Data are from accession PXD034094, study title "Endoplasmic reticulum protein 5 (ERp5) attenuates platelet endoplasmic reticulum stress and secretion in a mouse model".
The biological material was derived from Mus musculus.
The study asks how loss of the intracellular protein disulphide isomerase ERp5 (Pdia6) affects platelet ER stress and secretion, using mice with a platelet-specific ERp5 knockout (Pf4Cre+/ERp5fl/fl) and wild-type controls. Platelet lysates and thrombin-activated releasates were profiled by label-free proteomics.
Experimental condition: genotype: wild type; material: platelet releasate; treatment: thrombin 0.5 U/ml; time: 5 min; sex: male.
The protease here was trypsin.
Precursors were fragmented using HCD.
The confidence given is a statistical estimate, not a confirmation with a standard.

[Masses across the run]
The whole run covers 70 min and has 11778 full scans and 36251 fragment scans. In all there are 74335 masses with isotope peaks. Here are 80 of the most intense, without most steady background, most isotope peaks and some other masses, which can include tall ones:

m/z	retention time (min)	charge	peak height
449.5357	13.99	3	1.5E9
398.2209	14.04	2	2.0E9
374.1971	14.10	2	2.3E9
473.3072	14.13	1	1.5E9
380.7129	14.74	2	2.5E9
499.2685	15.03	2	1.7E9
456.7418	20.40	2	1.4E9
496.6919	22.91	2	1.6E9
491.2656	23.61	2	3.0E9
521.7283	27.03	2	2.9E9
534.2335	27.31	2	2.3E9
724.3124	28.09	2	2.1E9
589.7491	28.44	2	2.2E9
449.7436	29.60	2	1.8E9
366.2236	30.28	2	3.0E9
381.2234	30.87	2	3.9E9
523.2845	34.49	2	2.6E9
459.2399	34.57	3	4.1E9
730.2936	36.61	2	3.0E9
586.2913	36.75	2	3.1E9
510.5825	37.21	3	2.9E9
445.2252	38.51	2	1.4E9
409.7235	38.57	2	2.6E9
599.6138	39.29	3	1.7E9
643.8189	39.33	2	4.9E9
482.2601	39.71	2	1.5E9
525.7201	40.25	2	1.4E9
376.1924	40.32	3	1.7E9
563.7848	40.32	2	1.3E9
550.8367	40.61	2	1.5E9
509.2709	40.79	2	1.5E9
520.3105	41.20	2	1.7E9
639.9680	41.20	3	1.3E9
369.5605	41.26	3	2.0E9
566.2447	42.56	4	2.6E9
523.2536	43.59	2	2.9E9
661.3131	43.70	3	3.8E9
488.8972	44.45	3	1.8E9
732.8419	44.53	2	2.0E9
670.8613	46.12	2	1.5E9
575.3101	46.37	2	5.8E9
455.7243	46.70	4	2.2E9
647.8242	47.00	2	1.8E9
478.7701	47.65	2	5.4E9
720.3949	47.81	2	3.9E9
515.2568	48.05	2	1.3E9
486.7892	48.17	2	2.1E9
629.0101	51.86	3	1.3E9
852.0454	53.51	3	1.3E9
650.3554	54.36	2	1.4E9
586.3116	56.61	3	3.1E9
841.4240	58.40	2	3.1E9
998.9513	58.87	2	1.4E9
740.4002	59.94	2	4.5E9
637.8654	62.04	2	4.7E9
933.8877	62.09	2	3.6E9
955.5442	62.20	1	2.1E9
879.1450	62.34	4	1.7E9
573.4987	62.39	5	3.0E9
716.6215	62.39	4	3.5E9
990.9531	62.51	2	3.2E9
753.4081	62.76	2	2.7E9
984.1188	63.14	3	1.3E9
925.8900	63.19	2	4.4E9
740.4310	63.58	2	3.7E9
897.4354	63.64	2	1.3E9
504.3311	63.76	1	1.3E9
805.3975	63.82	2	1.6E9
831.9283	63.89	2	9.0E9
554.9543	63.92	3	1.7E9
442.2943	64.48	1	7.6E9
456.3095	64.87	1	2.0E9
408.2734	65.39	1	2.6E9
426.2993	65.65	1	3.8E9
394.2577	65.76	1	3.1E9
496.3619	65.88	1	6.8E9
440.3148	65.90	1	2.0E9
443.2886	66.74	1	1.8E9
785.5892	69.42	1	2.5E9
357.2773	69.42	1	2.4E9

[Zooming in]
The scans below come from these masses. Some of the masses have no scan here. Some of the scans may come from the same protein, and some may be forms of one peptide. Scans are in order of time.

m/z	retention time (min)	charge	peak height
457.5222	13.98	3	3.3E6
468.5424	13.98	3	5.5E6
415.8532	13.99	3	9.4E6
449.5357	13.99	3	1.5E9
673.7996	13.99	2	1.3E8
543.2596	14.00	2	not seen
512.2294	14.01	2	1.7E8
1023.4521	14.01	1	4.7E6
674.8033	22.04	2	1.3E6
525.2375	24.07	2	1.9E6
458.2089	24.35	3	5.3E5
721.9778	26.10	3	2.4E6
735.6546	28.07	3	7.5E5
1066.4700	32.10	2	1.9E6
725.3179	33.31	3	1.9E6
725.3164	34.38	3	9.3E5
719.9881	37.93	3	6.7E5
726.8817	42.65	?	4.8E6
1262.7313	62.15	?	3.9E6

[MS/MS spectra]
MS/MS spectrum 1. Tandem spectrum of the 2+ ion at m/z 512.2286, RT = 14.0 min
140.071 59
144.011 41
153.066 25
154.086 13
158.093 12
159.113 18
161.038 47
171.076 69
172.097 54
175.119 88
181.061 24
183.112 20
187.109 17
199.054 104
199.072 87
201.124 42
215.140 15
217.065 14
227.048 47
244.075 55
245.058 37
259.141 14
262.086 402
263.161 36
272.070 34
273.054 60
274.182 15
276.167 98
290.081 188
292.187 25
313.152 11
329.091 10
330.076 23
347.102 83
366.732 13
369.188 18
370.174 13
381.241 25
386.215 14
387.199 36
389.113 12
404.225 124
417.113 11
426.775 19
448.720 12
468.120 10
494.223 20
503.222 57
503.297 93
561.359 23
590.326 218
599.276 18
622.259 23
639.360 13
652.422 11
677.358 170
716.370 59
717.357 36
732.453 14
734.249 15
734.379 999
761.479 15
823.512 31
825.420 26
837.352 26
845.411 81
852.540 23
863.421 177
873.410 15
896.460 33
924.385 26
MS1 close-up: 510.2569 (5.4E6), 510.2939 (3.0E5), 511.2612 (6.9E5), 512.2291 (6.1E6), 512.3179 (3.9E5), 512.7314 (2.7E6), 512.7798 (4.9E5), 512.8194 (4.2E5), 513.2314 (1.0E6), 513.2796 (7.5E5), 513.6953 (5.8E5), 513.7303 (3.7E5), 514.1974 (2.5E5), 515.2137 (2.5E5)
What each peak is:
| m/z | ion |
|---|---|
| 175.119 | y1 |
| 276.167 | y2 |
| 404.225 | y3 |
| 503.297 | y4 |
| 590.326 | y5 |
| 677.358 | y6 |
| 734.379 | y7 |
| 863.421 | y8 |
| 290.081 | b2 |
| 347.102 | b3 |
| 158.093 | y1-NH3 |
| 259.141 | y2-NH3 |
| 386.215 | y3-H2O |
| 387.199 | y3-NH3 |
| 716.370 | y7-H2O |
| 717.357 | y7-NH3 |
| 845.411 | y8-H2O |
| 272.070 | b2-H2O |
| 329.091 | b3-H2O |
| 262.086 | a2 |
| 503.222 | precursor-H2O++ |
| 159.113 | internal SV-CO |
| 187.109 | internal SV |
Peptide matches:
1. C[Carbamidomethyl]EGSSVQTR (confidence 0.99)

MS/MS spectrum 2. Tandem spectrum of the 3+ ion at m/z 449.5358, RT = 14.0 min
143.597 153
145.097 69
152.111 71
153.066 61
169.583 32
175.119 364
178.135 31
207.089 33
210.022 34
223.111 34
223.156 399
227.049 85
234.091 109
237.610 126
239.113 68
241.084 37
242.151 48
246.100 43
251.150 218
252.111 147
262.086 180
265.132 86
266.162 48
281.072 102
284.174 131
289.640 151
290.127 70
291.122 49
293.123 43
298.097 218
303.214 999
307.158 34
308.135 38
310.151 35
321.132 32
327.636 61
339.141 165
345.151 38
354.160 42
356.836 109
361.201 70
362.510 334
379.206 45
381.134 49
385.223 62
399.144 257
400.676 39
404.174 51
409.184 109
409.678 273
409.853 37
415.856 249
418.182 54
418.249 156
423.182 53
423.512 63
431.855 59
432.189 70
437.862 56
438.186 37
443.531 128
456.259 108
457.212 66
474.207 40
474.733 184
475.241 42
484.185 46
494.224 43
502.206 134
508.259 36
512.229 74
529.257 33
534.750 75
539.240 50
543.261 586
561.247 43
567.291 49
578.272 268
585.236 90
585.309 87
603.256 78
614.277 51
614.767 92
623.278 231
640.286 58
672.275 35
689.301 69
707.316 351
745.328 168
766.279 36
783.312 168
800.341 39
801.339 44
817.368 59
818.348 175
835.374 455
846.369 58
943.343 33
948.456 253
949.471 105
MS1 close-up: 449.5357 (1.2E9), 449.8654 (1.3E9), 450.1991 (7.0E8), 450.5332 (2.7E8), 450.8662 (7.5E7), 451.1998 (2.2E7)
What each peak is:
| m/z | ion |
|---|---|
| 175.119 | y1 |
| 303.214 | y2 |
| 152.111 | y2++ |
| 578.272 | y4 |
| 289.640 | y4++ |
| 707.316 | y5 |
| 354.160 | y5++ |
| 835.374 | y6 |
| 948.456 | y7 |
| 474.733 | y7++ |
| 543.261 | y8++ |
| 362.510 | y8+++ |
| 623.278 | y9++ |
| 415.856 | y9+++ |
| 262.086 | b2 |
| 399.144 | b3 |
| 512.229 | b4 |
| 640.286 | b5 |
| 143.597 | y2-NH3++ |
| 561.247 | y4-NH3 |
| 689.301 | y5-H2O |
| 817.368 | y6-H2O |
| 818.348 | y6-NH3 |
| 409.184 | y6-H2O++ |
| 409.678 | y6-NH3++ |
| 534.750 | y8-NH3++ |
| 614.277 | y9-H2O++ |
| 614.767 | y9-NH3++ |
| 381.134 | b3-H2O |
| 494.224 | b4-H2O |
| 234.091 | a2 |
| 443.531 | precursor-H2O+++ |
| 223.156 | internal HI-CO |
| 242.151 | internal IQ |
| 251.150 | internal HI |
| 298.097 | internal C[Carbamidomethyl]H |
| 379.206 | internal HIQ |
| 539.240 | internal C[Carbamidomethyl]HIQ |
Peptide matches:
1. TC[Carbamidomethyl]HIQEC[Carbamidomethyl]DKR (confidence 0.99)

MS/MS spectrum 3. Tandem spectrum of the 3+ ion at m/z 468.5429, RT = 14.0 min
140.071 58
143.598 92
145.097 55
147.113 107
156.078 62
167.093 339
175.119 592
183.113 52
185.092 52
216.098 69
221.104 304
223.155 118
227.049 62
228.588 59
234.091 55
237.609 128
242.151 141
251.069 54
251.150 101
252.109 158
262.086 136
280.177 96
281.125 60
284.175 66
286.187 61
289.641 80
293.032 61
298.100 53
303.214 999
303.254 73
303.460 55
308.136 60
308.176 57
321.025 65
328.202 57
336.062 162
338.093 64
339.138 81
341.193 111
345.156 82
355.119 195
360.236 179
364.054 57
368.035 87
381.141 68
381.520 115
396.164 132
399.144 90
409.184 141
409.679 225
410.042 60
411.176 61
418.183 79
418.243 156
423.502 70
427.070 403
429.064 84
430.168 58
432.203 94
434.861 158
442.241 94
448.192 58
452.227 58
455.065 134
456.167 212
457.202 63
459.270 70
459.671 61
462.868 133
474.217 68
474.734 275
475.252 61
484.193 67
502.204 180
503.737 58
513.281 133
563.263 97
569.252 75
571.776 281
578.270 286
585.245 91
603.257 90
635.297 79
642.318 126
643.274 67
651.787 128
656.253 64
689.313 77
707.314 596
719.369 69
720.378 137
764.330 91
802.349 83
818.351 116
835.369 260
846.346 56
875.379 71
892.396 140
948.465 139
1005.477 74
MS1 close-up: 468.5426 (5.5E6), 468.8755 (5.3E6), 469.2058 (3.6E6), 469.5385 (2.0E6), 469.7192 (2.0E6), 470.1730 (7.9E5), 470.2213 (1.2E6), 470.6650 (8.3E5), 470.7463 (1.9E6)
Against scan 2, this peptide measures about 57.02 Da heavier. Shared peaks include that scan's y1, y2, y4, y4++, y5, y6, y7 and y7++. Moved by the same mass, divided by the ion's charge: that scan's b3 to 456.167, b4 to 569.252, y8++ to 571.776, y8+++ to 381.520, y9++ to 651.787.
What each peak is:
| m/z | ion |
|---|---|
| 175.119 | y1 |
| 303.214 | y2 |
| 418.243 | y3 |
| 578.270 | y4 |
| 289.641 | y4++ |
| 707.314 | y5 |
| 835.369 | y6 |
| 418.183 | y6++ |
| 948.465 | y7 |
| 474.734 | y7++ |
| 571.776 | y8++ |
| 381.520 | y8+++ |
| 651.787 | y9++ |
| 434.861 | y9+++ |
| 262.086 | b2 |
| 456.167 | b3 |
| 228.588 | b3++ |
| 569.252 | b4 |
| 286.187 | y2-NH3 |
| 143.598 | y2-NH3++ |
| 281.125 | y4-NH3++ |
| 689.313 | y5-H2O |
| 345.156 | y5-H2O++ |
| 818.351 | y6-NH3 |
| 409.184 | y6-H2O++ |
| 409.679 | y6-NH3++ |
| 563.263 | y8-NH3++ |
| 643.274 | y9-NH3++ |
| 234.091 | a2 |
| 462.868 | precursor-NH3+++ |
| 242.151 | internal IQ |
| 355.119 | internal C[Carbamidomethyl]H[Carbamidomethyl] |
Peptide matches:
1. TC[Carbamidomethyl]H[Carbamidomethyl]IQEC[Carbamidomethyl]DKR (confidence 0.90)

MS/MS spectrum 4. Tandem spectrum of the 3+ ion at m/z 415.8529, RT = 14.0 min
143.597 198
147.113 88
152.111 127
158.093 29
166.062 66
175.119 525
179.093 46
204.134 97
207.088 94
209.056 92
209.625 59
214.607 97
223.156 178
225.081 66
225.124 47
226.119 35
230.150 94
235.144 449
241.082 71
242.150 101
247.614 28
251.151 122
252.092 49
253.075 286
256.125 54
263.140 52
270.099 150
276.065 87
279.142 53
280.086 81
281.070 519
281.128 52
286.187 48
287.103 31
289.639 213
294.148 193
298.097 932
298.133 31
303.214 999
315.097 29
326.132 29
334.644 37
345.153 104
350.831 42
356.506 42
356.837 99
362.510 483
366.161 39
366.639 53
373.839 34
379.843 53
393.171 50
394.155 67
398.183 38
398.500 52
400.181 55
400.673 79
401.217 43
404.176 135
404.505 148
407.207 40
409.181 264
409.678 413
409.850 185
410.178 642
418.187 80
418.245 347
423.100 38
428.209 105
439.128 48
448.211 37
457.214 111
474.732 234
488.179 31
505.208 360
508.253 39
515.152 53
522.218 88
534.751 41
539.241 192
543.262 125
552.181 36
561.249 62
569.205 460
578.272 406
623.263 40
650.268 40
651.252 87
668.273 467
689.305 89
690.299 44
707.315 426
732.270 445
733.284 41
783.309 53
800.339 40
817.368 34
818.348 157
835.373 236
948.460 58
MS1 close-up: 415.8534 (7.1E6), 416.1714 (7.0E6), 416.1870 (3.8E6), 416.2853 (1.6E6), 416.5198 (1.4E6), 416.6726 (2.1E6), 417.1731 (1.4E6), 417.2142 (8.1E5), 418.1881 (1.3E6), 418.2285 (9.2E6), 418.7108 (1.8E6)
Relative to scan 2, this peptide measures about 101.05 Da lighter. The two peak together, so the shorter may have broken off the longer in the ion source. Recurring here: that scan's y4, y4++, y5, y6, y7, y7++, y8++ and y8+++. Shifted by that mass: that scan's b3 to 298.097 (b2 here), b5 to 539.241 (b4 here).
What each peak is:
| m/z | ion |
|---|---|
| 175.119 | y1 |
| 303.214 | y2 |
| 152.111 | y2++ |
| 418.245 | y3 |
| 209.625 | y3++ |
| 578.272 | y4 |
| 289.639 | y4++ |
| 707.315 | y5 |
| 835.373 | y6 |
| 418.187 | y6++ |
| 948.460 | y7 |
| 474.732 | y7++ |
| 543.262 | y8++ |
| 362.510 | y8+++ |
| 298.097 | b2 |
| 539.241 | b4 |
| 334.644 | b5++ |
| 158.093 | y1-NH3 |
| 286.187 | y2-NH3 |
| 143.597 | y2-NH3++ |
| 401.217 | y3-NH3 |
| 561.249 | y4-NH3 |
| 281.128 | y4-NH3++ |
| 689.305 | y5-H2O |
| 345.153 | y5-H2O++ |
| 817.368 | y6-H2O |
| 818.348 | y6-NH3 |
| 409.181 | y6-H2O++ |
| 409.678 | y6-NH3++ |
| 534.751 | y8-NH3++ |
| 280.086 | b2-H2O |
| 393.171 | b3-H2O |
| 522.218 | b4-NH3 |
| 650.268 | b5-H2O |
| 651.252 | b5-NH3 |
| 326.132 | b5-NH3++ |
| 270.099 | a2 |
| 409.850 | precursor-H2O+++ |
| 410.178 | precursor-NH3+++ |
| 223.156 | internal HI-CO |
| 242.150 | internal IQ |
| 251.151 | internal HI |
| 276.065 | internal C[Carbamidomethyl]D |
| 508.253 | internal HIQE |
Peptide matches:
1. C[Carbamidomethyl]HIQEC[Carbamidomethyl]DKR (confidence 0.99)

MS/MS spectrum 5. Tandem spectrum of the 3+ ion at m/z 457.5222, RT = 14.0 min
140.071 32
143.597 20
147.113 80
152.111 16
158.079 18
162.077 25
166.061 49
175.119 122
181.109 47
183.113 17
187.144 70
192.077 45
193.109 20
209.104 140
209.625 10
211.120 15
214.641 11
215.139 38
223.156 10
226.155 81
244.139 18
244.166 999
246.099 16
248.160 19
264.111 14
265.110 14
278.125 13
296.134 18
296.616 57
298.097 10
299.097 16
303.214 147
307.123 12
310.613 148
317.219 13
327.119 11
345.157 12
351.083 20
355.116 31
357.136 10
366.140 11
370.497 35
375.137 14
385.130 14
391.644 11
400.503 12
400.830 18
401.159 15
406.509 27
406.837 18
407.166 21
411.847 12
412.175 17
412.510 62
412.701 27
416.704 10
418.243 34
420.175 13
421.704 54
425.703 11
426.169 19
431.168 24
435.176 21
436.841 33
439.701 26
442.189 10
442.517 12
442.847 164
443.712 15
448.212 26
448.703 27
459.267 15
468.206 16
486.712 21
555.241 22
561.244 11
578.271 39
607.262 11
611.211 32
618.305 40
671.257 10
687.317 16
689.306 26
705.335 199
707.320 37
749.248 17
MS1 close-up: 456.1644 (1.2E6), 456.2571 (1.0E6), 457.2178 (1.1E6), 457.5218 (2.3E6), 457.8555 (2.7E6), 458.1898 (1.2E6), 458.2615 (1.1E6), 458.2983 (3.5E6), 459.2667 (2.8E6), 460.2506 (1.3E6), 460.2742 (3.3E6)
What each peak is:
| m/z | ion |
|---|---|
| 175.119 | y1 |
| 303.214 | y2 |
| 152.111 | y2++ |
| 418.243 | y3 |
| 209.625 | y3++ |
| 578.271 | y4 |
| 366.140 | y5++ |
| 486.712 | y7++ |
| 555.241 | y8++ |
| 370.497 | y8+++ |
| 143.597 | y2-NH3++ |
| 561.244 | y4-NH3 |
| 357.136 | y5-H2O++ |
Peptide matches:
1. TC[Carbamidomethyl]HIQEC[Carbamidomethyl]DKR with an aluminium ion in place of three protons (+23.958 Da) (unlocalised) (confidence 0.40)
2. something unlisted (confidence 0.60)

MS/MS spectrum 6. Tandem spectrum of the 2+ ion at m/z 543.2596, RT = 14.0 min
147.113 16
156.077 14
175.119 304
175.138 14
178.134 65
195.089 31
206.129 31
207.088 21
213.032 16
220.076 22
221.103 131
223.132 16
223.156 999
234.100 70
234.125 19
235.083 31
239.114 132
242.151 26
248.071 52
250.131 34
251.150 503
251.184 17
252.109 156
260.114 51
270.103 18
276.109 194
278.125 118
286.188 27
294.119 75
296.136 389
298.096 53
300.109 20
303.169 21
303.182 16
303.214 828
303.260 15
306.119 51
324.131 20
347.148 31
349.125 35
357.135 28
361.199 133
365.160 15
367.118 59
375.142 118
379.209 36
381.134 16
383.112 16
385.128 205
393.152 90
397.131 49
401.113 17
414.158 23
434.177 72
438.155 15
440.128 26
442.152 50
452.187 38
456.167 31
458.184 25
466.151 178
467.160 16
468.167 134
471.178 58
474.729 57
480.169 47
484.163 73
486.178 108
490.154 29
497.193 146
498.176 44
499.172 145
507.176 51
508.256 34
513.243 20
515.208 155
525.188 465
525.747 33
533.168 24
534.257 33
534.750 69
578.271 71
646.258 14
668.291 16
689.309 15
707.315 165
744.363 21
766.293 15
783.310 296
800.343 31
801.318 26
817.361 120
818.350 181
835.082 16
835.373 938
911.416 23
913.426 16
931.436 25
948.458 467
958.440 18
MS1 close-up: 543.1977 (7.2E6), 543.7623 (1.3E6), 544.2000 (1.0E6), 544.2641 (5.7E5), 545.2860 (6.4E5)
Against scan 4, this peptide measures about 160.03 Da lighter. Shared peaks include scan 4's y1, y2, y4, y5, y6, y7 and y7++. Shifted by that mass: scan 4's b4 to 379.209 (b3 here).
What each peak is:
| m/z | ion |
|---|---|
| 175.119 | y1 |
| 303.214 | y2 |
| 578.271 | y4 |
| 707.315 | y5 |
| 835.373 | y6 |
| 948.458 | y7 |
| 474.729 | y7++ |
| 251.150 | b2 |
| 379.209 | b3 |
| 508.256 | b4 |
| 783.310 | b6 |
| 286.188 | y2-NH3 |
| 689.309 | y5-H2O |
| 817.361 | y6-H2O |
| 818.350 | y6-NH3 |
| 931.436 | y7-NH3 |
| 361.199 | b3-H2O |
| 223.156 | a2 |
| 534.257 | precursor-H2O++ |
| 534.750 | precursor-NH3++ |
| 242.151 | internal IQ |
| 533.168 | internal QEC[Carbamidomethyl]D |
Peptide matches:
1. HIQEC[Carbamidomethyl]DKR (confidence 0.99)

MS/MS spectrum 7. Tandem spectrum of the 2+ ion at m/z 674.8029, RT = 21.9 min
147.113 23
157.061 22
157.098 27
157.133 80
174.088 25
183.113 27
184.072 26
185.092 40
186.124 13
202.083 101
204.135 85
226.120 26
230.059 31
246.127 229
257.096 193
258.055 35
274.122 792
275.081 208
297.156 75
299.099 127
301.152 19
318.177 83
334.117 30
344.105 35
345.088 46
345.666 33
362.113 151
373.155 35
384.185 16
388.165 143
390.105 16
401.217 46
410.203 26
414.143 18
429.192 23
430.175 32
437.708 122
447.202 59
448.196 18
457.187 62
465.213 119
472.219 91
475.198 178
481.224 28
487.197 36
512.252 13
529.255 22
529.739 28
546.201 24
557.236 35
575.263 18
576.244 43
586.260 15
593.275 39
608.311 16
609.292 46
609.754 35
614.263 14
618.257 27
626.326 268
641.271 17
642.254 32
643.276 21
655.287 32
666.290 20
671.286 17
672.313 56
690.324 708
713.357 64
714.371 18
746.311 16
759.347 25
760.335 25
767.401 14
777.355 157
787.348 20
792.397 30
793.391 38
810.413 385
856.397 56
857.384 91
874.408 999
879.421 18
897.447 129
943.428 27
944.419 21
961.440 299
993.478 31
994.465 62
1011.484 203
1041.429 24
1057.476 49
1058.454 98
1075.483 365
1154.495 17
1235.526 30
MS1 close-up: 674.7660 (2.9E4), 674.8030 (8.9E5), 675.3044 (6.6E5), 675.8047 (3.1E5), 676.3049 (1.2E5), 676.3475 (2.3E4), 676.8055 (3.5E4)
What each peak is:
| m/z | ion |
|---|---|
| 147.113 | y1 |
| 204.135 | y2 |
| 318.177 | y3 |
| 465.213 | y4 |
| 593.275 | y5 |
| 690.324 | y6 |
| 345.666 | y6++ |
| 777.355 | y7 |
| 874.408 | y8 |
| 437.708 | y8++ |
| 961.440 | y9 |
| 481.224 | y9++ |
| 1075.483 | y10 |
| 618.257 | y11++ |
| 274.122 | b2 |
| 388.165 | b3 |
| 475.198 | b4 |
| 186.124 | y2-H2O |
| 301.152 | y3-NH3 |
| 401.217 | y4-CH4SO |
| 447.202 | y4-H2O |
| 576.244 | y5-NH3 |
| 626.326 | y6-CH4SO |
| 713.357 | y7-CH4SO |
| 759.347 | y7-H2O |
| 760.335 | y7-NH3 |
| 810.413 | y8-CH4SO |
| 856.397 | y8-H2O |
| 857.384 | y8-NH3 |
| 429.192 | y8-NH3++ |
| 897.447 | y9-CH4SO |
| 943.428 | y9-H2O |
| 944.419 | y9-NH3 |
| 472.219 | y9-H2O++ |
| 1011.484 | y10-CH4SO |
| 1057.476 | y10-H2O |
| 1058.454 | y10-NH3 |
| 586.260 | y11-CH4SO++ |
| 609.754 | y11-NH3++ |
| 457.187 | b4-H2O |
| 641.271 | b6-H2O |
| 642.254 | b6-NH3 |
| 246.127 | a2 |
| 666.290 | precursor-NH3++ |
| 157.098 | internal SP-CO |
| 174.088 | internal NS-CO |
| 184.072 | internal NS-H2O |
| 185.092 | internal SP |
| 202.083 | internal NS |
| 226.120 | internal PQ |
| 275.081 | internal C[Carbamidomethyl]N |
| 344.105 | internal C[Carbamidomethyl]NS-H2O |
| 362.113 | internal C[Carbamidomethyl]NS |
| 373.155 | internal PQM[Oxidation] |
| 410.203 | internal PSPQ |
| 487.197 | internal PQM[Oxidation]N |
| 557.236 | internal PSPQM[Oxidation] |
| 671.286 | internal PSPQM[Oxidation]N |
Peptide matches:
1. LC[Carbamidomethyl]NSPSPQM[Oxidation]NGK (confidence 0.99)

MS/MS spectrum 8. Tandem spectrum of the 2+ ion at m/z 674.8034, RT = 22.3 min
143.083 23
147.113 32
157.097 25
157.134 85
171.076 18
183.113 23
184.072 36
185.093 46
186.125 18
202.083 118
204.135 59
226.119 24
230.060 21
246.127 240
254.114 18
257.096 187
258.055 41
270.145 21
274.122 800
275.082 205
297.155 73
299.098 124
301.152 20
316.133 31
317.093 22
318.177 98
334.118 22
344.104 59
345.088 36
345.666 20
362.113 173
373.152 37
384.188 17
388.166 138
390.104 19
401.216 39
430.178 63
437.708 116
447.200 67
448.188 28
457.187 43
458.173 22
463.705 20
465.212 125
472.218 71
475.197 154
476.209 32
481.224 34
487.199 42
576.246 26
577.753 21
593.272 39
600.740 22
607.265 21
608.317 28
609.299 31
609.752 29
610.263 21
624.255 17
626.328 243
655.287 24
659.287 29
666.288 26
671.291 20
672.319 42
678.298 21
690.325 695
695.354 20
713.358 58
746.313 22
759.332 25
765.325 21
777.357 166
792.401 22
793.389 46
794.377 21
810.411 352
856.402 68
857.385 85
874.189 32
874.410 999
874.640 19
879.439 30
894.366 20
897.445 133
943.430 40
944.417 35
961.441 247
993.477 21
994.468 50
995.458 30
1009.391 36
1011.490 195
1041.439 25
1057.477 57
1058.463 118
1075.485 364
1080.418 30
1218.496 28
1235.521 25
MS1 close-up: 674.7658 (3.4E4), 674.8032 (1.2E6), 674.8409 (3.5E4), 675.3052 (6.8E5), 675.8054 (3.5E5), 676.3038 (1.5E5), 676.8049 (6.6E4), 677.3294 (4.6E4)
Same precursor as scan 7 and at about the same time. Recurring here: that scan's y6, y6++, y7, y8, y8++, y9, y9++ and y10.
What each peak is:
| m/z | ion |
|---|---|
| 147.113 | y1 |
| 204.135 | y2 |
| 318.177 | y3 |
| 465.212 | y4 |
| 593.272 | y5 |
| 690.325 | y6 |
| 345.666 | y6++ |
| 777.357 | y7 |
| 874.410 | y8 |
| 437.708 | y8++ |
| 961.441 | y9 |
| 481.224 | y9++ |
| 1075.485 | y10 |
| 1235.521 | y11 |
| 274.122 | b2 |
| 388.166 | b3 |
| 475.197 | b4 |
| 659.287 | b6 |
| 186.125 | y2-H2O |
| 301.152 | y3-NH3 |
| 401.216 | y4-CH4SO |
| 447.200 | y4-H2O |
| 448.188 | y4-NH3 |
| 576.246 | y5-NH3 |
| 626.328 | y6-CH4SO |
| 713.358 | y7-CH4SO |
| 810.411 | y8-CH4SO |
| 856.402 | y8-H2O |
| 857.385 | y8-NH3 |
| 897.445 | y9-CH4SO |
| 943.430 | y9-H2O |
| 944.417 | y9-NH3 |
| 472.218 | y9-H2O++ |
| 1011.490 | y10-CH4SO |
| 1057.477 | y10-H2O |
| 1058.463 | y10-NH3 |
| 1218.496 | y11-NH3 |
| 609.752 | y11-NH3++ |
| 457.187 | b4-H2O |
| 458.173 | b4-NH3 |
| 246.127 | a2 |
| 666.288 | precursor-NH3++ |
| 157.097 | internal SP-CO |
| 184.072 | internal NS-H2O |
| 185.093 | internal SP |
| 202.083 | internal NS |
| 226.119 | internal PQ |
| 275.082 | internal C[Carbamidomethyl]N |
| 344.104 | internal C[Carbamidomethyl]NS-H2O |
| 362.113 | internal C[Carbamidomethyl]NS |
| 373.152 | internal PQM[Oxidation] |
| 487.199 | internal PQM[Oxidation]N |
Peptide matches:
1. LC[Carbamidomethyl]NSPSPQM[Oxidation]NGK (confidence 0.99)

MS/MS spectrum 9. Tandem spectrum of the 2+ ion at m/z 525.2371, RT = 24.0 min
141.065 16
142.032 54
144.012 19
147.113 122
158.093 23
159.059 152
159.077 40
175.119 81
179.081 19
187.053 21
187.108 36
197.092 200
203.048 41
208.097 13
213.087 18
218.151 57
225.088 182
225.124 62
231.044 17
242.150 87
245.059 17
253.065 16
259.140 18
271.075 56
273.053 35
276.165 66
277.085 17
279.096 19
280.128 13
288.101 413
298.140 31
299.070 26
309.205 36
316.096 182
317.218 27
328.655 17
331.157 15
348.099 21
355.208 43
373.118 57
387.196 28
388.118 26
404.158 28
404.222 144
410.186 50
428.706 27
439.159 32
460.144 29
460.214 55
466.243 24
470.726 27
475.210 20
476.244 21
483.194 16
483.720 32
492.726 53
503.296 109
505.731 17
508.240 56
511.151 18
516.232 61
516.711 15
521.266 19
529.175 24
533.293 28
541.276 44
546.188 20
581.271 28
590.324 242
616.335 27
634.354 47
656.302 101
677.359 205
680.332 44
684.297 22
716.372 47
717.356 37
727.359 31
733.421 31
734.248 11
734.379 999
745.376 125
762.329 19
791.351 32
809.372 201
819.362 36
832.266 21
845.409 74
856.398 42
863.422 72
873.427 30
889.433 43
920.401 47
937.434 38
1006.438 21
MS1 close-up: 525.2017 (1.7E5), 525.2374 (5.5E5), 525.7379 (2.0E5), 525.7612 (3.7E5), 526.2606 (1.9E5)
Compared with scan 1, this peptide measures about 26.02 Da heavier. The peaks in common include scan 1's y1, y2, y3, y4, y5, y6, y7 and y8. Shifted by that mass: that scan's b2 to 316.096, b3 to 373.118.
What each peak is:
| m/z | ion |
|---|---|
| 175.119 | y1 |
| 276.165 | y2 |
| 404.222 | y3 |
| 503.296 | y4 |
| 590.324 | y5 |
| 677.359 | y6 |
| 734.379 | y7 |
| 863.422 | y8 |
| 187.053 | b1 |
| 316.096 | b2 |
| 373.118 | b3 |
| 460.144 | b4 |
| 158.093 | y1-NH3 |
| 259.140 | y2-NH3 |
| 387.196 | y3-NH3 |
| 716.372 | y7-H2O |
| 717.356 | y7-NH3 |
| 845.409 | y8-H2O |
| 529.175 | b5-H2O |
| 159.059 | a1 |
| 288.101 | a2 |
| 516.232 | precursor-H2O++ |
| 187.108 | internal SV |
Peptide matches:
1. [Delta:H(2)C(2)]-C[Carbamidomethyl]EGSSVQTR (confidence 0.90)

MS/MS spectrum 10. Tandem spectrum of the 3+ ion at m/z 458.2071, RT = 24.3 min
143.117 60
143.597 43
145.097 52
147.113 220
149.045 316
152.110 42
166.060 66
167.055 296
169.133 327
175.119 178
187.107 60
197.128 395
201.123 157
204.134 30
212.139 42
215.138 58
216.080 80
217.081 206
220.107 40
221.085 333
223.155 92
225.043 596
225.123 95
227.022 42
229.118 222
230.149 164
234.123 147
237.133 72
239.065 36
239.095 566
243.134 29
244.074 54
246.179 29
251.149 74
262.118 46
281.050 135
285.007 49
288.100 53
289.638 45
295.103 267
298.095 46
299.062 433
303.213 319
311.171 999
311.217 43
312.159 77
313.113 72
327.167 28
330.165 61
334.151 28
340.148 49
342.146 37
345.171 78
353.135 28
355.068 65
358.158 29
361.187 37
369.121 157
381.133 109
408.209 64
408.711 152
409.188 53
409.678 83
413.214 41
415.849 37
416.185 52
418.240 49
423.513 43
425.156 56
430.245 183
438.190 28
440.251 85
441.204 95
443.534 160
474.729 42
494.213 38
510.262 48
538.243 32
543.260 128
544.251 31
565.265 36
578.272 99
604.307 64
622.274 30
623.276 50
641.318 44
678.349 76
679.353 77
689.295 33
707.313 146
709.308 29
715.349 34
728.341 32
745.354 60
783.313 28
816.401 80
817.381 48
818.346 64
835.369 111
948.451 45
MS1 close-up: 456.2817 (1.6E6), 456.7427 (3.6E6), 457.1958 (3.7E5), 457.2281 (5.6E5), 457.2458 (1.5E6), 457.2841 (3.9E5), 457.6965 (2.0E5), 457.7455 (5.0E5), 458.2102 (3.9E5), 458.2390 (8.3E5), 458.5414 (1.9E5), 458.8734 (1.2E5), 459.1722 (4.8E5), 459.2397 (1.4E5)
What each peak is:
| m/z | ion |
|---|---|
| 175.119 | y1 |
| 303.213 | y2 |
| 152.110 | y2++ |
| 418.240 | y3 |
| 578.272 | y4 |
| 289.638 | y4++ |
| 707.313 | y5 |
| 835.369 | y6 |
| 948.451 | y7 |
| 474.729 | y7++ |
| 543.260 | y8++ |
| 623.276 | y9++ |
| 288.100 | b2 |
| 425.156 | b3 |
| 538.243 | b4 |
| 143.597 | y2-NH3++ |
| 689.295 | y5-H2O |
| 818.346 | y6-NH3 |
| 409.188 | y6-H2O++ |
| 409.678 | y6-NH3++ |
Peptide matches:
1. [Delta:H(2)C(2)]-TC[Carbamidomethyl]HIQEC[Carbamidomethyl]DKR (confidence 0.35)
2. something unlisted (confidence 0.65)

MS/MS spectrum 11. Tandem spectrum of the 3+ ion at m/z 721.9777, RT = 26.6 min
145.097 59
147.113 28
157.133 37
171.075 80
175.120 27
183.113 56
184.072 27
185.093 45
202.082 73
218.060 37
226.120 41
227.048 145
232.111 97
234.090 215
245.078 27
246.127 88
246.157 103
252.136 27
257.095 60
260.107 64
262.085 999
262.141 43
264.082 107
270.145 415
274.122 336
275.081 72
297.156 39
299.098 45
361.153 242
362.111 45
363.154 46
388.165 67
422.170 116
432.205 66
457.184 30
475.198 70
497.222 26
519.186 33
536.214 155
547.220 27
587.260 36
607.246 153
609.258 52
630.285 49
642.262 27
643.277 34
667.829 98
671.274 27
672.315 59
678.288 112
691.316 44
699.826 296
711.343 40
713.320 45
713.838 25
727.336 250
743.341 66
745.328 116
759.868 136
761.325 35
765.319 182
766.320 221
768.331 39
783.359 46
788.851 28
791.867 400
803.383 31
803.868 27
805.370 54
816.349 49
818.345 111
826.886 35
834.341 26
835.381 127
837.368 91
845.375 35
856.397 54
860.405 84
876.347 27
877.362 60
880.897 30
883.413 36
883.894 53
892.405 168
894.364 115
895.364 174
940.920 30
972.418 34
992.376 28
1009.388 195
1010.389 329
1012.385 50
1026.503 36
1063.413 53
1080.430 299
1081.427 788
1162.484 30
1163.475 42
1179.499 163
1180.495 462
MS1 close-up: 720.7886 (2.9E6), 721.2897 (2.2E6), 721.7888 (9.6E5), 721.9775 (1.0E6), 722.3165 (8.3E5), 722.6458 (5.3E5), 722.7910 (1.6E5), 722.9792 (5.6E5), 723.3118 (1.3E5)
What each peak is:
| m/z | ion |
|---|---|
| 175.120 | y1 |
| 246.157 | y2 |
| 361.153 | y6++ |
| 818.345 | y7 |
| 745.328 | y13++ |
| 788.851 | y14++ |
| 845.375 | y15++ |
| 274.122 | b2 |
| 388.165 | b3 |
| 475.198 | b4 |
| 895.364 | b16++ |
| 457.184 | b4-H2O |
| 713.320 | b13-H2O++ |
| 246.127 | a2 |
Peptide matches:
1. LC[Carbamidomethyl]NSP[Oxidation]SPQM[Oxidation]NGKPC[Carbamidomethyl]EGEAR (confidence 0.40)
2. something unlisted (confidence 0.60)

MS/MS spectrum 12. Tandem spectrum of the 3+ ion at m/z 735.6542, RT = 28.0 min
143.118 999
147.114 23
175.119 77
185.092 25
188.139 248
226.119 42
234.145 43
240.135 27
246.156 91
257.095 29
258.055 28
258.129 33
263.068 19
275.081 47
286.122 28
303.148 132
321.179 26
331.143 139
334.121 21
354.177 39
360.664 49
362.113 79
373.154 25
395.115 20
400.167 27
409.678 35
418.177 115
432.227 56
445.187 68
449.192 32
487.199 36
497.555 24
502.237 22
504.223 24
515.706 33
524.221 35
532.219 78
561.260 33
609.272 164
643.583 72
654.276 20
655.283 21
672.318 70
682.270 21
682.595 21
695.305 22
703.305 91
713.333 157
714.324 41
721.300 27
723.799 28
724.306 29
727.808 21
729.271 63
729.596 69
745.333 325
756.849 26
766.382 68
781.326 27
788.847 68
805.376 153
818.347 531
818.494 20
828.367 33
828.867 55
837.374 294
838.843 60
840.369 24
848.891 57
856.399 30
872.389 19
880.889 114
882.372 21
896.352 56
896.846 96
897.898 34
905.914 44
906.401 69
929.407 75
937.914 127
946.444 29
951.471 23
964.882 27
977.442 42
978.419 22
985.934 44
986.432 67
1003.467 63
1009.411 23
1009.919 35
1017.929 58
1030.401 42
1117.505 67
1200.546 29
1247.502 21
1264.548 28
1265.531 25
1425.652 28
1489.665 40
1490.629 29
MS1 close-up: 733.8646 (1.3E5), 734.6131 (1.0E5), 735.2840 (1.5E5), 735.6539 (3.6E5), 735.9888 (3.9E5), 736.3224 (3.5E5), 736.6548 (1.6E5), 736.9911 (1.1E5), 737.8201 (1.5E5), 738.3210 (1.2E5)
What each peak is:
| m/z | ion |
|---|---|
| 175.119 | y1 |
| 246.156 | y2 |
| 432.227 | y4 |
| 561.260 | y5 |
| 721.300 | y6 |
| 818.347 | y7 |
| 409.678 | y7++ |
| 946.444 | y8 |
| 1003.467 | y9 |
| 502.237 | y9++ |
| 1117.505 | y10 |
| 1264.548 | y11 |
| 1489.665 | y13 |
| 745.333 | y13++ |
| 788.847 | y14++ |
| 837.374 | y15++ |
| 880.889 | y16++ |
| 937.914 | y17++ |
| 1017.929 | y18++ |
| 331.143 | b2 |
| 445.187 | b3 |
| 532.219 | b4 |
| 929.407 | y8-NH3 |
| 986.432 | y9-NH3 |
| 1200.546 | y11-CH4SO |
| 1425.652 | y13-CH4SO |
| 713.333 | y13-CH4SO++ |
| 756.849 | y14-CH4SO++ |
| 805.376 | y15-CH4SO++ |
| 828.367 | y15-H2O++ |
| 828.867 | y15-NH3++ |
| 848.891 | y16-CH4SO++ |
| 905.914 | y17-CH4SO++ |
| 985.934 | y18-CH4SO++ |
| 1009.411 | y18-NH3++ |
| 143.118 | a1 |
| 303.148 | a2 |
| 504.223 | a4 |
| 714.324 | precursor-CH4SO+++ |
| 185.092 | internal SP |
| 226.119 | internal PQ |
| 275.081 | internal C[Carbamidomethyl]N |
| 362.113 | internal C[Carbamidomethyl]NS |
| 373.154 | internal PQM[Oxidation] |
| 487.199 | internal PQM[Oxidation]N |
| 672.318 | internal PQM[Oxidation]NGK |
| 1009.919 | y18-NH3++ isotope |
Peptide matches:
1. [Carbamidomethyl]-LC[Carbamidomethyl]NSPSPQM[Oxidation]NGKPC[Carbamidomethyl]EGEAR (confidence 0.85)
2. something unlisted (confidence 0.15)

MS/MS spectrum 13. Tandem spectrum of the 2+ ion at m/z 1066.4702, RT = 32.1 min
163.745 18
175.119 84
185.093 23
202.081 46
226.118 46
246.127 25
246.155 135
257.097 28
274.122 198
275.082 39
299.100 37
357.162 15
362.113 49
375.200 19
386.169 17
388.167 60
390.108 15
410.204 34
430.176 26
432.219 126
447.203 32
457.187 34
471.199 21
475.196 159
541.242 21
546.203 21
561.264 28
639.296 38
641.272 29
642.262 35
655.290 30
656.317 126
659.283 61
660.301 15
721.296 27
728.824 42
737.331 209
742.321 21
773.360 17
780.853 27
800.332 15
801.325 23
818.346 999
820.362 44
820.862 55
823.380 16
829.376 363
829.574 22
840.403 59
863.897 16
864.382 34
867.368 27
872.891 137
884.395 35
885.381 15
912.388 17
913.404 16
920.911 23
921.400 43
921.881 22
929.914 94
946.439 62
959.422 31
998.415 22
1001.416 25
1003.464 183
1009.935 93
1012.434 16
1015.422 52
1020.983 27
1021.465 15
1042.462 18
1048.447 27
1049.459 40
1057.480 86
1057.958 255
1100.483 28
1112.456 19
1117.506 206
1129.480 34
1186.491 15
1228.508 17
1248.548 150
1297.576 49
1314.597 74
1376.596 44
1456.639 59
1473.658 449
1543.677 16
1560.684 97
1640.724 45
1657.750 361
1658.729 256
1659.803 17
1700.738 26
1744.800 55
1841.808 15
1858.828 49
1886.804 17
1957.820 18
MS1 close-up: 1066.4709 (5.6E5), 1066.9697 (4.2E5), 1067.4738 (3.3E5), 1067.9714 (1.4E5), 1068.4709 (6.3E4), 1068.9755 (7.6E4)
Against scan 12, this peptide measures about 73.01 Da lighter. The peaks in common include scan 12's y2, y4, y5, y6, y7, y8, y9 and y10.
What each peak is:
| m/z | ion |
|---|---|
| 175.119 | y1 |
| 246.155 | y2 |
| 375.200 | y3 |
| 432.219 | y4 |
| 561.264 | y5 |
| 721.296 | y6 |
| 818.346 | y7 |
| 946.439 | y8 |
| 1003.464 | y9 |
| 1117.506 | y10 |
| 1248.548 | y11 |
| 1376.596 | y12 |
| 1473.658 | y13 |
| 737.331 | y13++ |
| 1560.684 | y14 |
| 780.853 | y14++ |
| 1657.750 | y15 |
| 829.376 | y15++ |
| 1744.800 | y16 |
| 872.891 | y16++ |
| 1858.828 | y17 |
| 929.914 | y17++ |
| 1009.935 | y18++ |
| 274.122 | b2 |
| 388.167 | b3 |
| 475.196 | b4 |
| 659.283 | b6 |
| 884.395 | b8 |
| 1015.422 | b9 |
| 1129.480 | b10 |
| 1186.491 | b11 |
| 1314.597 | b12 |
| 1700.738 | b15 |
| 1886.804 | b17 |
| 1957.820 | b18 |
| 800.332 | y7-H2O |
| 801.325 | y7-NH3 |
| 1100.483 | y10-NH3 |
| 1456.639 | y13-NH3 |
| 728.824 | y13-NH3++ |
| 1543.677 | y14-NH3 |
| 1640.724 | y15-NH3 |
| 820.362 | y15-H2O++ |
| 820.862 | y15-NH3++ |
| 863.897 | y16-H2O++ |
| 864.382 | y16-NH3++ |
| 1841.808 | y17-NH3 |
| 920.911 | y17-H2O++ |
| 921.400 | y17-NH3++ |
| 1001.416 | y18-NH3++ |
| 457.187 | b4-H2O |
| 641.272 | b6-H2O |
| 642.262 | b6-NH3 |
| 867.368 | b8-NH3 |
| 998.415 | b9-NH3 |
| 1112.456 | b10-NH3 |
| 1297.576 | b12-NH3 |
| 246.127 | a2 |
| 447.203 | a4 |
| 1057.480 | precursor-H2O++ |
| 1057.958 | precursor-NH3++ |
| 185.093 | internal SP |
| 202.081 | internal NS |
| 226.118 | internal PQ |
| 275.082 | internal C[Carbamidomethyl]N |
| 357.162 | internal PQM |
| 362.113 | internal C[Carbamidomethyl]NS |
| 386.169 | internal NSPS |
| 410.204 | internal PSPQ |
| 471.199 | internal PQMN |
| 541.242 | internal PSPQM |
| 655.290 | internal PSPQMN |
| 656.317 | internal PQMNGK |
Peptide matches:
1. LC[Carbamidomethyl]NSPSPQMNGKPC[Carbamidomethyl]EGEAR (confidence 0.99)

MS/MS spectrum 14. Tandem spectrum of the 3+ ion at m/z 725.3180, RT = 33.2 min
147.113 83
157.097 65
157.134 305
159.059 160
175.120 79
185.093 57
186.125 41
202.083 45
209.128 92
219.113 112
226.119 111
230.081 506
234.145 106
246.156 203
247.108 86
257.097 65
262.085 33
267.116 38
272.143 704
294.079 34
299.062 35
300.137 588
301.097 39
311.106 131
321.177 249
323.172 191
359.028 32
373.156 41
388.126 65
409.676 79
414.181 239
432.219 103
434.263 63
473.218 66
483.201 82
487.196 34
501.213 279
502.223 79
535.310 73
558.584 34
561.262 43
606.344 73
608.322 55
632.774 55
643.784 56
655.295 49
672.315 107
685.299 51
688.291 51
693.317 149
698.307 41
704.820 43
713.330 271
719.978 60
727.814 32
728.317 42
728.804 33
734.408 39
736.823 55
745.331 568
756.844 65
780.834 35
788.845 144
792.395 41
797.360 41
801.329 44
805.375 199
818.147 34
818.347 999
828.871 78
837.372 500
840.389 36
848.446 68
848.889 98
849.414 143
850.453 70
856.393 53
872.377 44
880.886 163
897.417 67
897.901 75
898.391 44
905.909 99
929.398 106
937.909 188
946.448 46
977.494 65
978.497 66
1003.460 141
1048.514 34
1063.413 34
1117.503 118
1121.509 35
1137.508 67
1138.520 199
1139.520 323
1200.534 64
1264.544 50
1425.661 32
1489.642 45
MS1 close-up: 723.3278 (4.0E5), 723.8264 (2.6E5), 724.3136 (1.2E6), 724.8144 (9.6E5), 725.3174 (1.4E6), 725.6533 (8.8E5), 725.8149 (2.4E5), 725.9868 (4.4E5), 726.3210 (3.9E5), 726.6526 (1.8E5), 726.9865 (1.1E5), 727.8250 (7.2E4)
Against scan 12, this peptide measures about 31.01 Da lighter. Shared peaks include that scan's y10, y11, y13, y13++, y14++, y15++, y16++ and y17++. Shifted by that mass: scan 12's b2 to 300.137, b3 to 414.181, b4 to 501.213.
What each peak is:
| m/z | ion |
|---|---|
| 175.120 | y1 |
| 246.156 | y2 |
| 432.219 | y4 |
| 561.262 | y5 |
| 818.347 | y7 |
| 409.676 | y7++ |
| 946.448 | y8 |
| 1003.460 | y9 |
| 1117.503 | y10 |
| 1264.544 | y11 |
| 632.774 | y11++ |
| 1489.642 | y13 |
| 745.331 | y13++ |
| 788.845 | y14++ |
| 837.372 | y15++ |
| 880.886 | y16++ |
| 937.909 | y17++ |
| 300.137 | b2 |
| 414.181 | b3 |
| 501.213 | b4 |
| 685.299 | b6 |
| 1200.534 | y11-CH4SO |
| 688.291 | y12-NH3++ |
| 1425.661 | y13-CH4SO |
| 713.330 | y13-CH4SO++ |
| 736.823 | y13-NH3++ |
| 756.844 | y14-CH4SO++ |
| 805.375 | y15-CH4SO++ |
| 848.889 | y16-CH4SO++ |
| 872.377 | y16-NH3++ |
| 905.909 | y17-CH4SO++ |
| 483.201 | b4-H2O |
| 272.143 | a2 |
| 473.218 | a4 |
| 157.097 | internal SP-CO |
| 185.093 | internal SP |
| 186.125 | internal GK |
| 202.083 | internal NS |
| 226.119 | internal PQ |
| 262.085 | internal M[Oxidation]N |
| 373.156 | internal PQM[Oxidation] |
| 487.196 | internal PQM[Oxidation]N |
| 672.315 | internal PQM[Oxidation]NGK |
Peptide matches:
1. [Delta:H(2)C(2)]-LC[Carbamidomethyl]NSPSPQM[Oxidation]NGKPC[Carbamidomethyl]EGEAR (confidence 0.85)
2. something unlisted (confidence 0.15)

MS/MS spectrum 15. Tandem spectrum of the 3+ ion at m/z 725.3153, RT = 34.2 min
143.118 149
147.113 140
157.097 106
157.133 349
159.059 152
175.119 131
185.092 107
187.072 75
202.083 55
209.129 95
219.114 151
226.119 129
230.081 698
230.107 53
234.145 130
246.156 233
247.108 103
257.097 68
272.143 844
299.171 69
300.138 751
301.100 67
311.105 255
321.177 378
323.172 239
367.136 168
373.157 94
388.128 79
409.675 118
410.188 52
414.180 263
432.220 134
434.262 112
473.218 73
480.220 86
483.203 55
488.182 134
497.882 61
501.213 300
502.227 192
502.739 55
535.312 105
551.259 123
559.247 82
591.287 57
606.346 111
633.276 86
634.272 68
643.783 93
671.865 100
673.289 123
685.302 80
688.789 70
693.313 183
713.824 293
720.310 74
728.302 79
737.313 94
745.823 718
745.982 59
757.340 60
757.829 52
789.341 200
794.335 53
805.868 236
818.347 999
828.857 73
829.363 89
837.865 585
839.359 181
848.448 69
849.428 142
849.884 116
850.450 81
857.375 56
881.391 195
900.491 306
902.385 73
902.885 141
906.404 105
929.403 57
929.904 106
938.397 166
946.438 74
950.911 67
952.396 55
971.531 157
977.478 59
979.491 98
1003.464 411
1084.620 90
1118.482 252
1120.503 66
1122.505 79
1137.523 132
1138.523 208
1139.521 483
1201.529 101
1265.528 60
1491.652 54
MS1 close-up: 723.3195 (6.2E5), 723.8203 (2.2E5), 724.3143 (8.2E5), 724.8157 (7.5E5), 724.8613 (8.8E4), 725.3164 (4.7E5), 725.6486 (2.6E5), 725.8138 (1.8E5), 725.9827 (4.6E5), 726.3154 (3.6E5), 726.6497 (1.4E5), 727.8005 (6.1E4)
Same precursor as scan 14. Recurring here: scan 14's b6, y1, y2, y4, y7, y7++, y8 and y9.
What each peak is:
| m/z | ion |
|---|---|
| 175.119 | y1 |
| 246.156 | y2 |
| 432.220 | y4 |
| 818.347 | y7 |
| 409.675 | y7++ |
| 946.438 | y8 |
| 1003.464 | y9 |
| 300.138 | b2 |
| 414.180 | b3 |
| 501.213 | b4 |
| 685.302 | b6 |
| 929.403 | y8-NH3 |
| 828.857 | y15-NH3++ |
| 483.203 | b4-H2O |
| 272.143 | a2 |
| 473.218 | a4 |
| 829.363 | y15-NH3++ isotope |
Peptide matches:
1. [Delta:H(2)C(2)]-LC[Carbamidomethyl]NSPSPQM[Oxidation]NGKPC[Carbamidomethyl]EGEAR (confidence 0.85)
2. something unlisted (confidence 0.15)

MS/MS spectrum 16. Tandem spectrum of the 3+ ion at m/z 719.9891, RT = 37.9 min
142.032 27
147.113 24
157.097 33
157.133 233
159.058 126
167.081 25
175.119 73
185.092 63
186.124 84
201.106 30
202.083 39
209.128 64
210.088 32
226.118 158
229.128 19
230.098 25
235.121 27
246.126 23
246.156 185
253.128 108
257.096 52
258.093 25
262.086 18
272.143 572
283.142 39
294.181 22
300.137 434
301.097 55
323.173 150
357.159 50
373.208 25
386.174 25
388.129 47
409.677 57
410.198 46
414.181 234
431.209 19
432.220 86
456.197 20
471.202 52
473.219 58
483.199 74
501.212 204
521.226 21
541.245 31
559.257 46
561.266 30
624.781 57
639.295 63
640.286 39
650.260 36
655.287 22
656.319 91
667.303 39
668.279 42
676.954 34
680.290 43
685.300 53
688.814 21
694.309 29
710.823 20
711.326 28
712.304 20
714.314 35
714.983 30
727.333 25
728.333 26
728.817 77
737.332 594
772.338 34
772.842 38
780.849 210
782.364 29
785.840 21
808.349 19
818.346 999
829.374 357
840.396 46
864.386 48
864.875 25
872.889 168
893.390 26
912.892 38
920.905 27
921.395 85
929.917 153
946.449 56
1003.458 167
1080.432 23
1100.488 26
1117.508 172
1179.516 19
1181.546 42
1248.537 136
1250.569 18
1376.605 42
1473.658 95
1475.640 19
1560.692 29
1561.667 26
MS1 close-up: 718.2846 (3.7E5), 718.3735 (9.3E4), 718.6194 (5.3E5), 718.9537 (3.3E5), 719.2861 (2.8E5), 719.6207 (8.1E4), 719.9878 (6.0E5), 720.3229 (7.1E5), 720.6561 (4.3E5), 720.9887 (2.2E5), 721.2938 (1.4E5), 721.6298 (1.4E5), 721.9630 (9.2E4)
Against scan 15, this peptide measures about 15.98 Da lighter. Shared peaks include scan 15's b6, y1, y2, y4, y7, y7++, y8 and y9.
What each peak is:
| m/z | ion |
|---|---|
| 175.119 | y1 |
| 246.156 | y2 |
| 432.220 | y4 |
| 561.266 | y5 |
| 818.346 | y7 |
| 409.677 | y7++ |
| 946.449 | y8 |
| 1003.458 | y9 |
| 1117.508 | y10 |
| 559.257 | y10++ |
| 1248.537 | y11 |
| 624.781 | y11++ |
| 1376.605 | y12 |
| 1473.658 | y13 |
| 737.332 | y13++ |
| 1560.692 | y14 |
| 780.849 | y14++ |
| 829.374 | y15++ |
| 872.889 | y16++ |
| 929.917 | y17++ |
| 300.137 | b2 |
| 414.181 | b3 |
| 501.212 | b4 |
| 685.300 | b6 |
| 229.128 | y2-NH3 |
| 1100.488 | y10-NH3 |
| 680.290 | y12-NH3++ |
| 728.333 | y13-H2O++ |
| 728.817 | y13-NH3++ |
| 772.338 | y14-NH3++ |
| 864.386 | y16-NH3++ |
| 920.905 | y17-H2O++ |
| 921.395 | y17-NH3++ |
| 483.199 | b4-H2O |
| 893.390 | b8-NH3 |
| 710.823 | b13-NH3++ |
| 272.143 | a2 |
| 473.219 | a4 |
| 714.314 | precursor-NH3+++ |
| 157.097 | internal SP-CO |
| 167.081 | internal SP-H2O |
| 185.092 | internal SP |
| 186.124 | internal GK |
| 202.083 | internal NS |
| 226.118 | internal PQ |
| 230.098 | internal PC[Carbamidomethyl]-CO |
| 258.093 | internal PC[Carbamidomethyl] |
| 357.159 | internal PQM |
| 431.209 | internal MNGK |
| 471.202 | internal PQMN |
| 541.245 | internal PSPQM |
| 655.287 | internal PSPQMN |
| 656.319 | internal PQMNGK |
| 711.326 | b13-NH3++ isotope |
| 772.842 | y14-NH3++ isotope |
Peptide matches:
1. [Delta:H(2)C(2)]-LC[Carbamidomethyl]NSPSPQMNGKPC[Carbamidomethyl]EGEAR (confidence 0.85)
2. something unlisted (confidence 0.15)

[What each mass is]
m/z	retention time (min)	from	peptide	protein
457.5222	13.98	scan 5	TC[Carbamidomethyl]HIQEC[Carbamidomethyl]DKR with an aluminium ion in place of three protons (+23.958 Da); the site is not settled (only a guess)	Thbs1, if the peptide is right
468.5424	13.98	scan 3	TC[Carbamidomethyl]H[Carbamidomethyl]IQEC[Carbamidomethyl]DKR	Thbs1
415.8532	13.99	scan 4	C[Carbamidomethyl]HIQEC[Carbamidomethyl]DKR	Thbs1
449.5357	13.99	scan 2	TC[Carbamidomethyl]HIQEC[Carbamidomethyl]DKR	Thbs1
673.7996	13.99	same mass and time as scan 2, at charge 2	TC[Carbamidomethyl]HIQEC[Carbamidomethyl]DKR	Thbs1
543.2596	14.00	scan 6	HIQEC[Carbamidomethyl]DKR	Thbs1
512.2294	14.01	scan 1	C[Carbamidomethyl]EGSSVQTR	Thbs1
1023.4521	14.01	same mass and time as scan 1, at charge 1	C[Carbamidomethyl]EGSSVQTR	Thbs1
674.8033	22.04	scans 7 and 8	LC[Carbamidomethyl]NSPSPQM[Oxidation]NGK	Thbs1
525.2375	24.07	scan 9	[Delta:H(2)C(2)]-C[Carbamidomethyl]EGSSVQTR	Thbs1
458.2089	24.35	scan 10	[Delta:H(2)C(2)]-TC[Carbamidomethyl]HIQEC[Carbamidomethyl]DKR (only a guess)	Thbs1, if the peptide is right
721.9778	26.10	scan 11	LC[Carbamidomethyl]NSP[Oxidation]SPQM[Oxidation]NGKPC[Carbamidomethyl]EGEAR (only a guess)	Thbs1, if the peptide is right
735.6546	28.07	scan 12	[Carbamidomethyl]-LC[Carbamidomethyl]NSPSPQM[Oxidation]NGKPC[Carbamidomethyl]EGEAR	Thbs1
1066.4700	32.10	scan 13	LC[Carbamidomethyl]NSPSPQMNGKPC[Carbamidomethyl]EGEAR	Thbs1
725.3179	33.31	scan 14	[Delta:H(2)C(2)]-LC[Carbamidomethyl]NSPSPQM[Oxidation]NGKPC[Carbamidomethyl]EGEAR	Thbs1
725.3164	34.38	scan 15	[Delta:H(2)C(2)]-LC[Carbamidomethyl]NSPSPQM[Oxidation]NGKPC[Carbamidomethyl]EGEAR	Thbs1
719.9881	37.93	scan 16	[Delta:H(2)C(2)]-LC[Carbamidomethyl]NSPSPQMNGKPC[Carbamidomethyl]EGEAR	Thbs1
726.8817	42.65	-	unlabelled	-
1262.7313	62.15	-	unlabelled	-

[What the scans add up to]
- Scans 1, 2, 3, 4, 6, 7, 8, 9, 12, 13, 14, 15 and 16: 6 peptides of Thrombospondin-1 (Thbs1, P35441). These scans cover residues 413-431 and 461-479 of its 1170 residues. Scans 5, 10 and 11 may belong here too.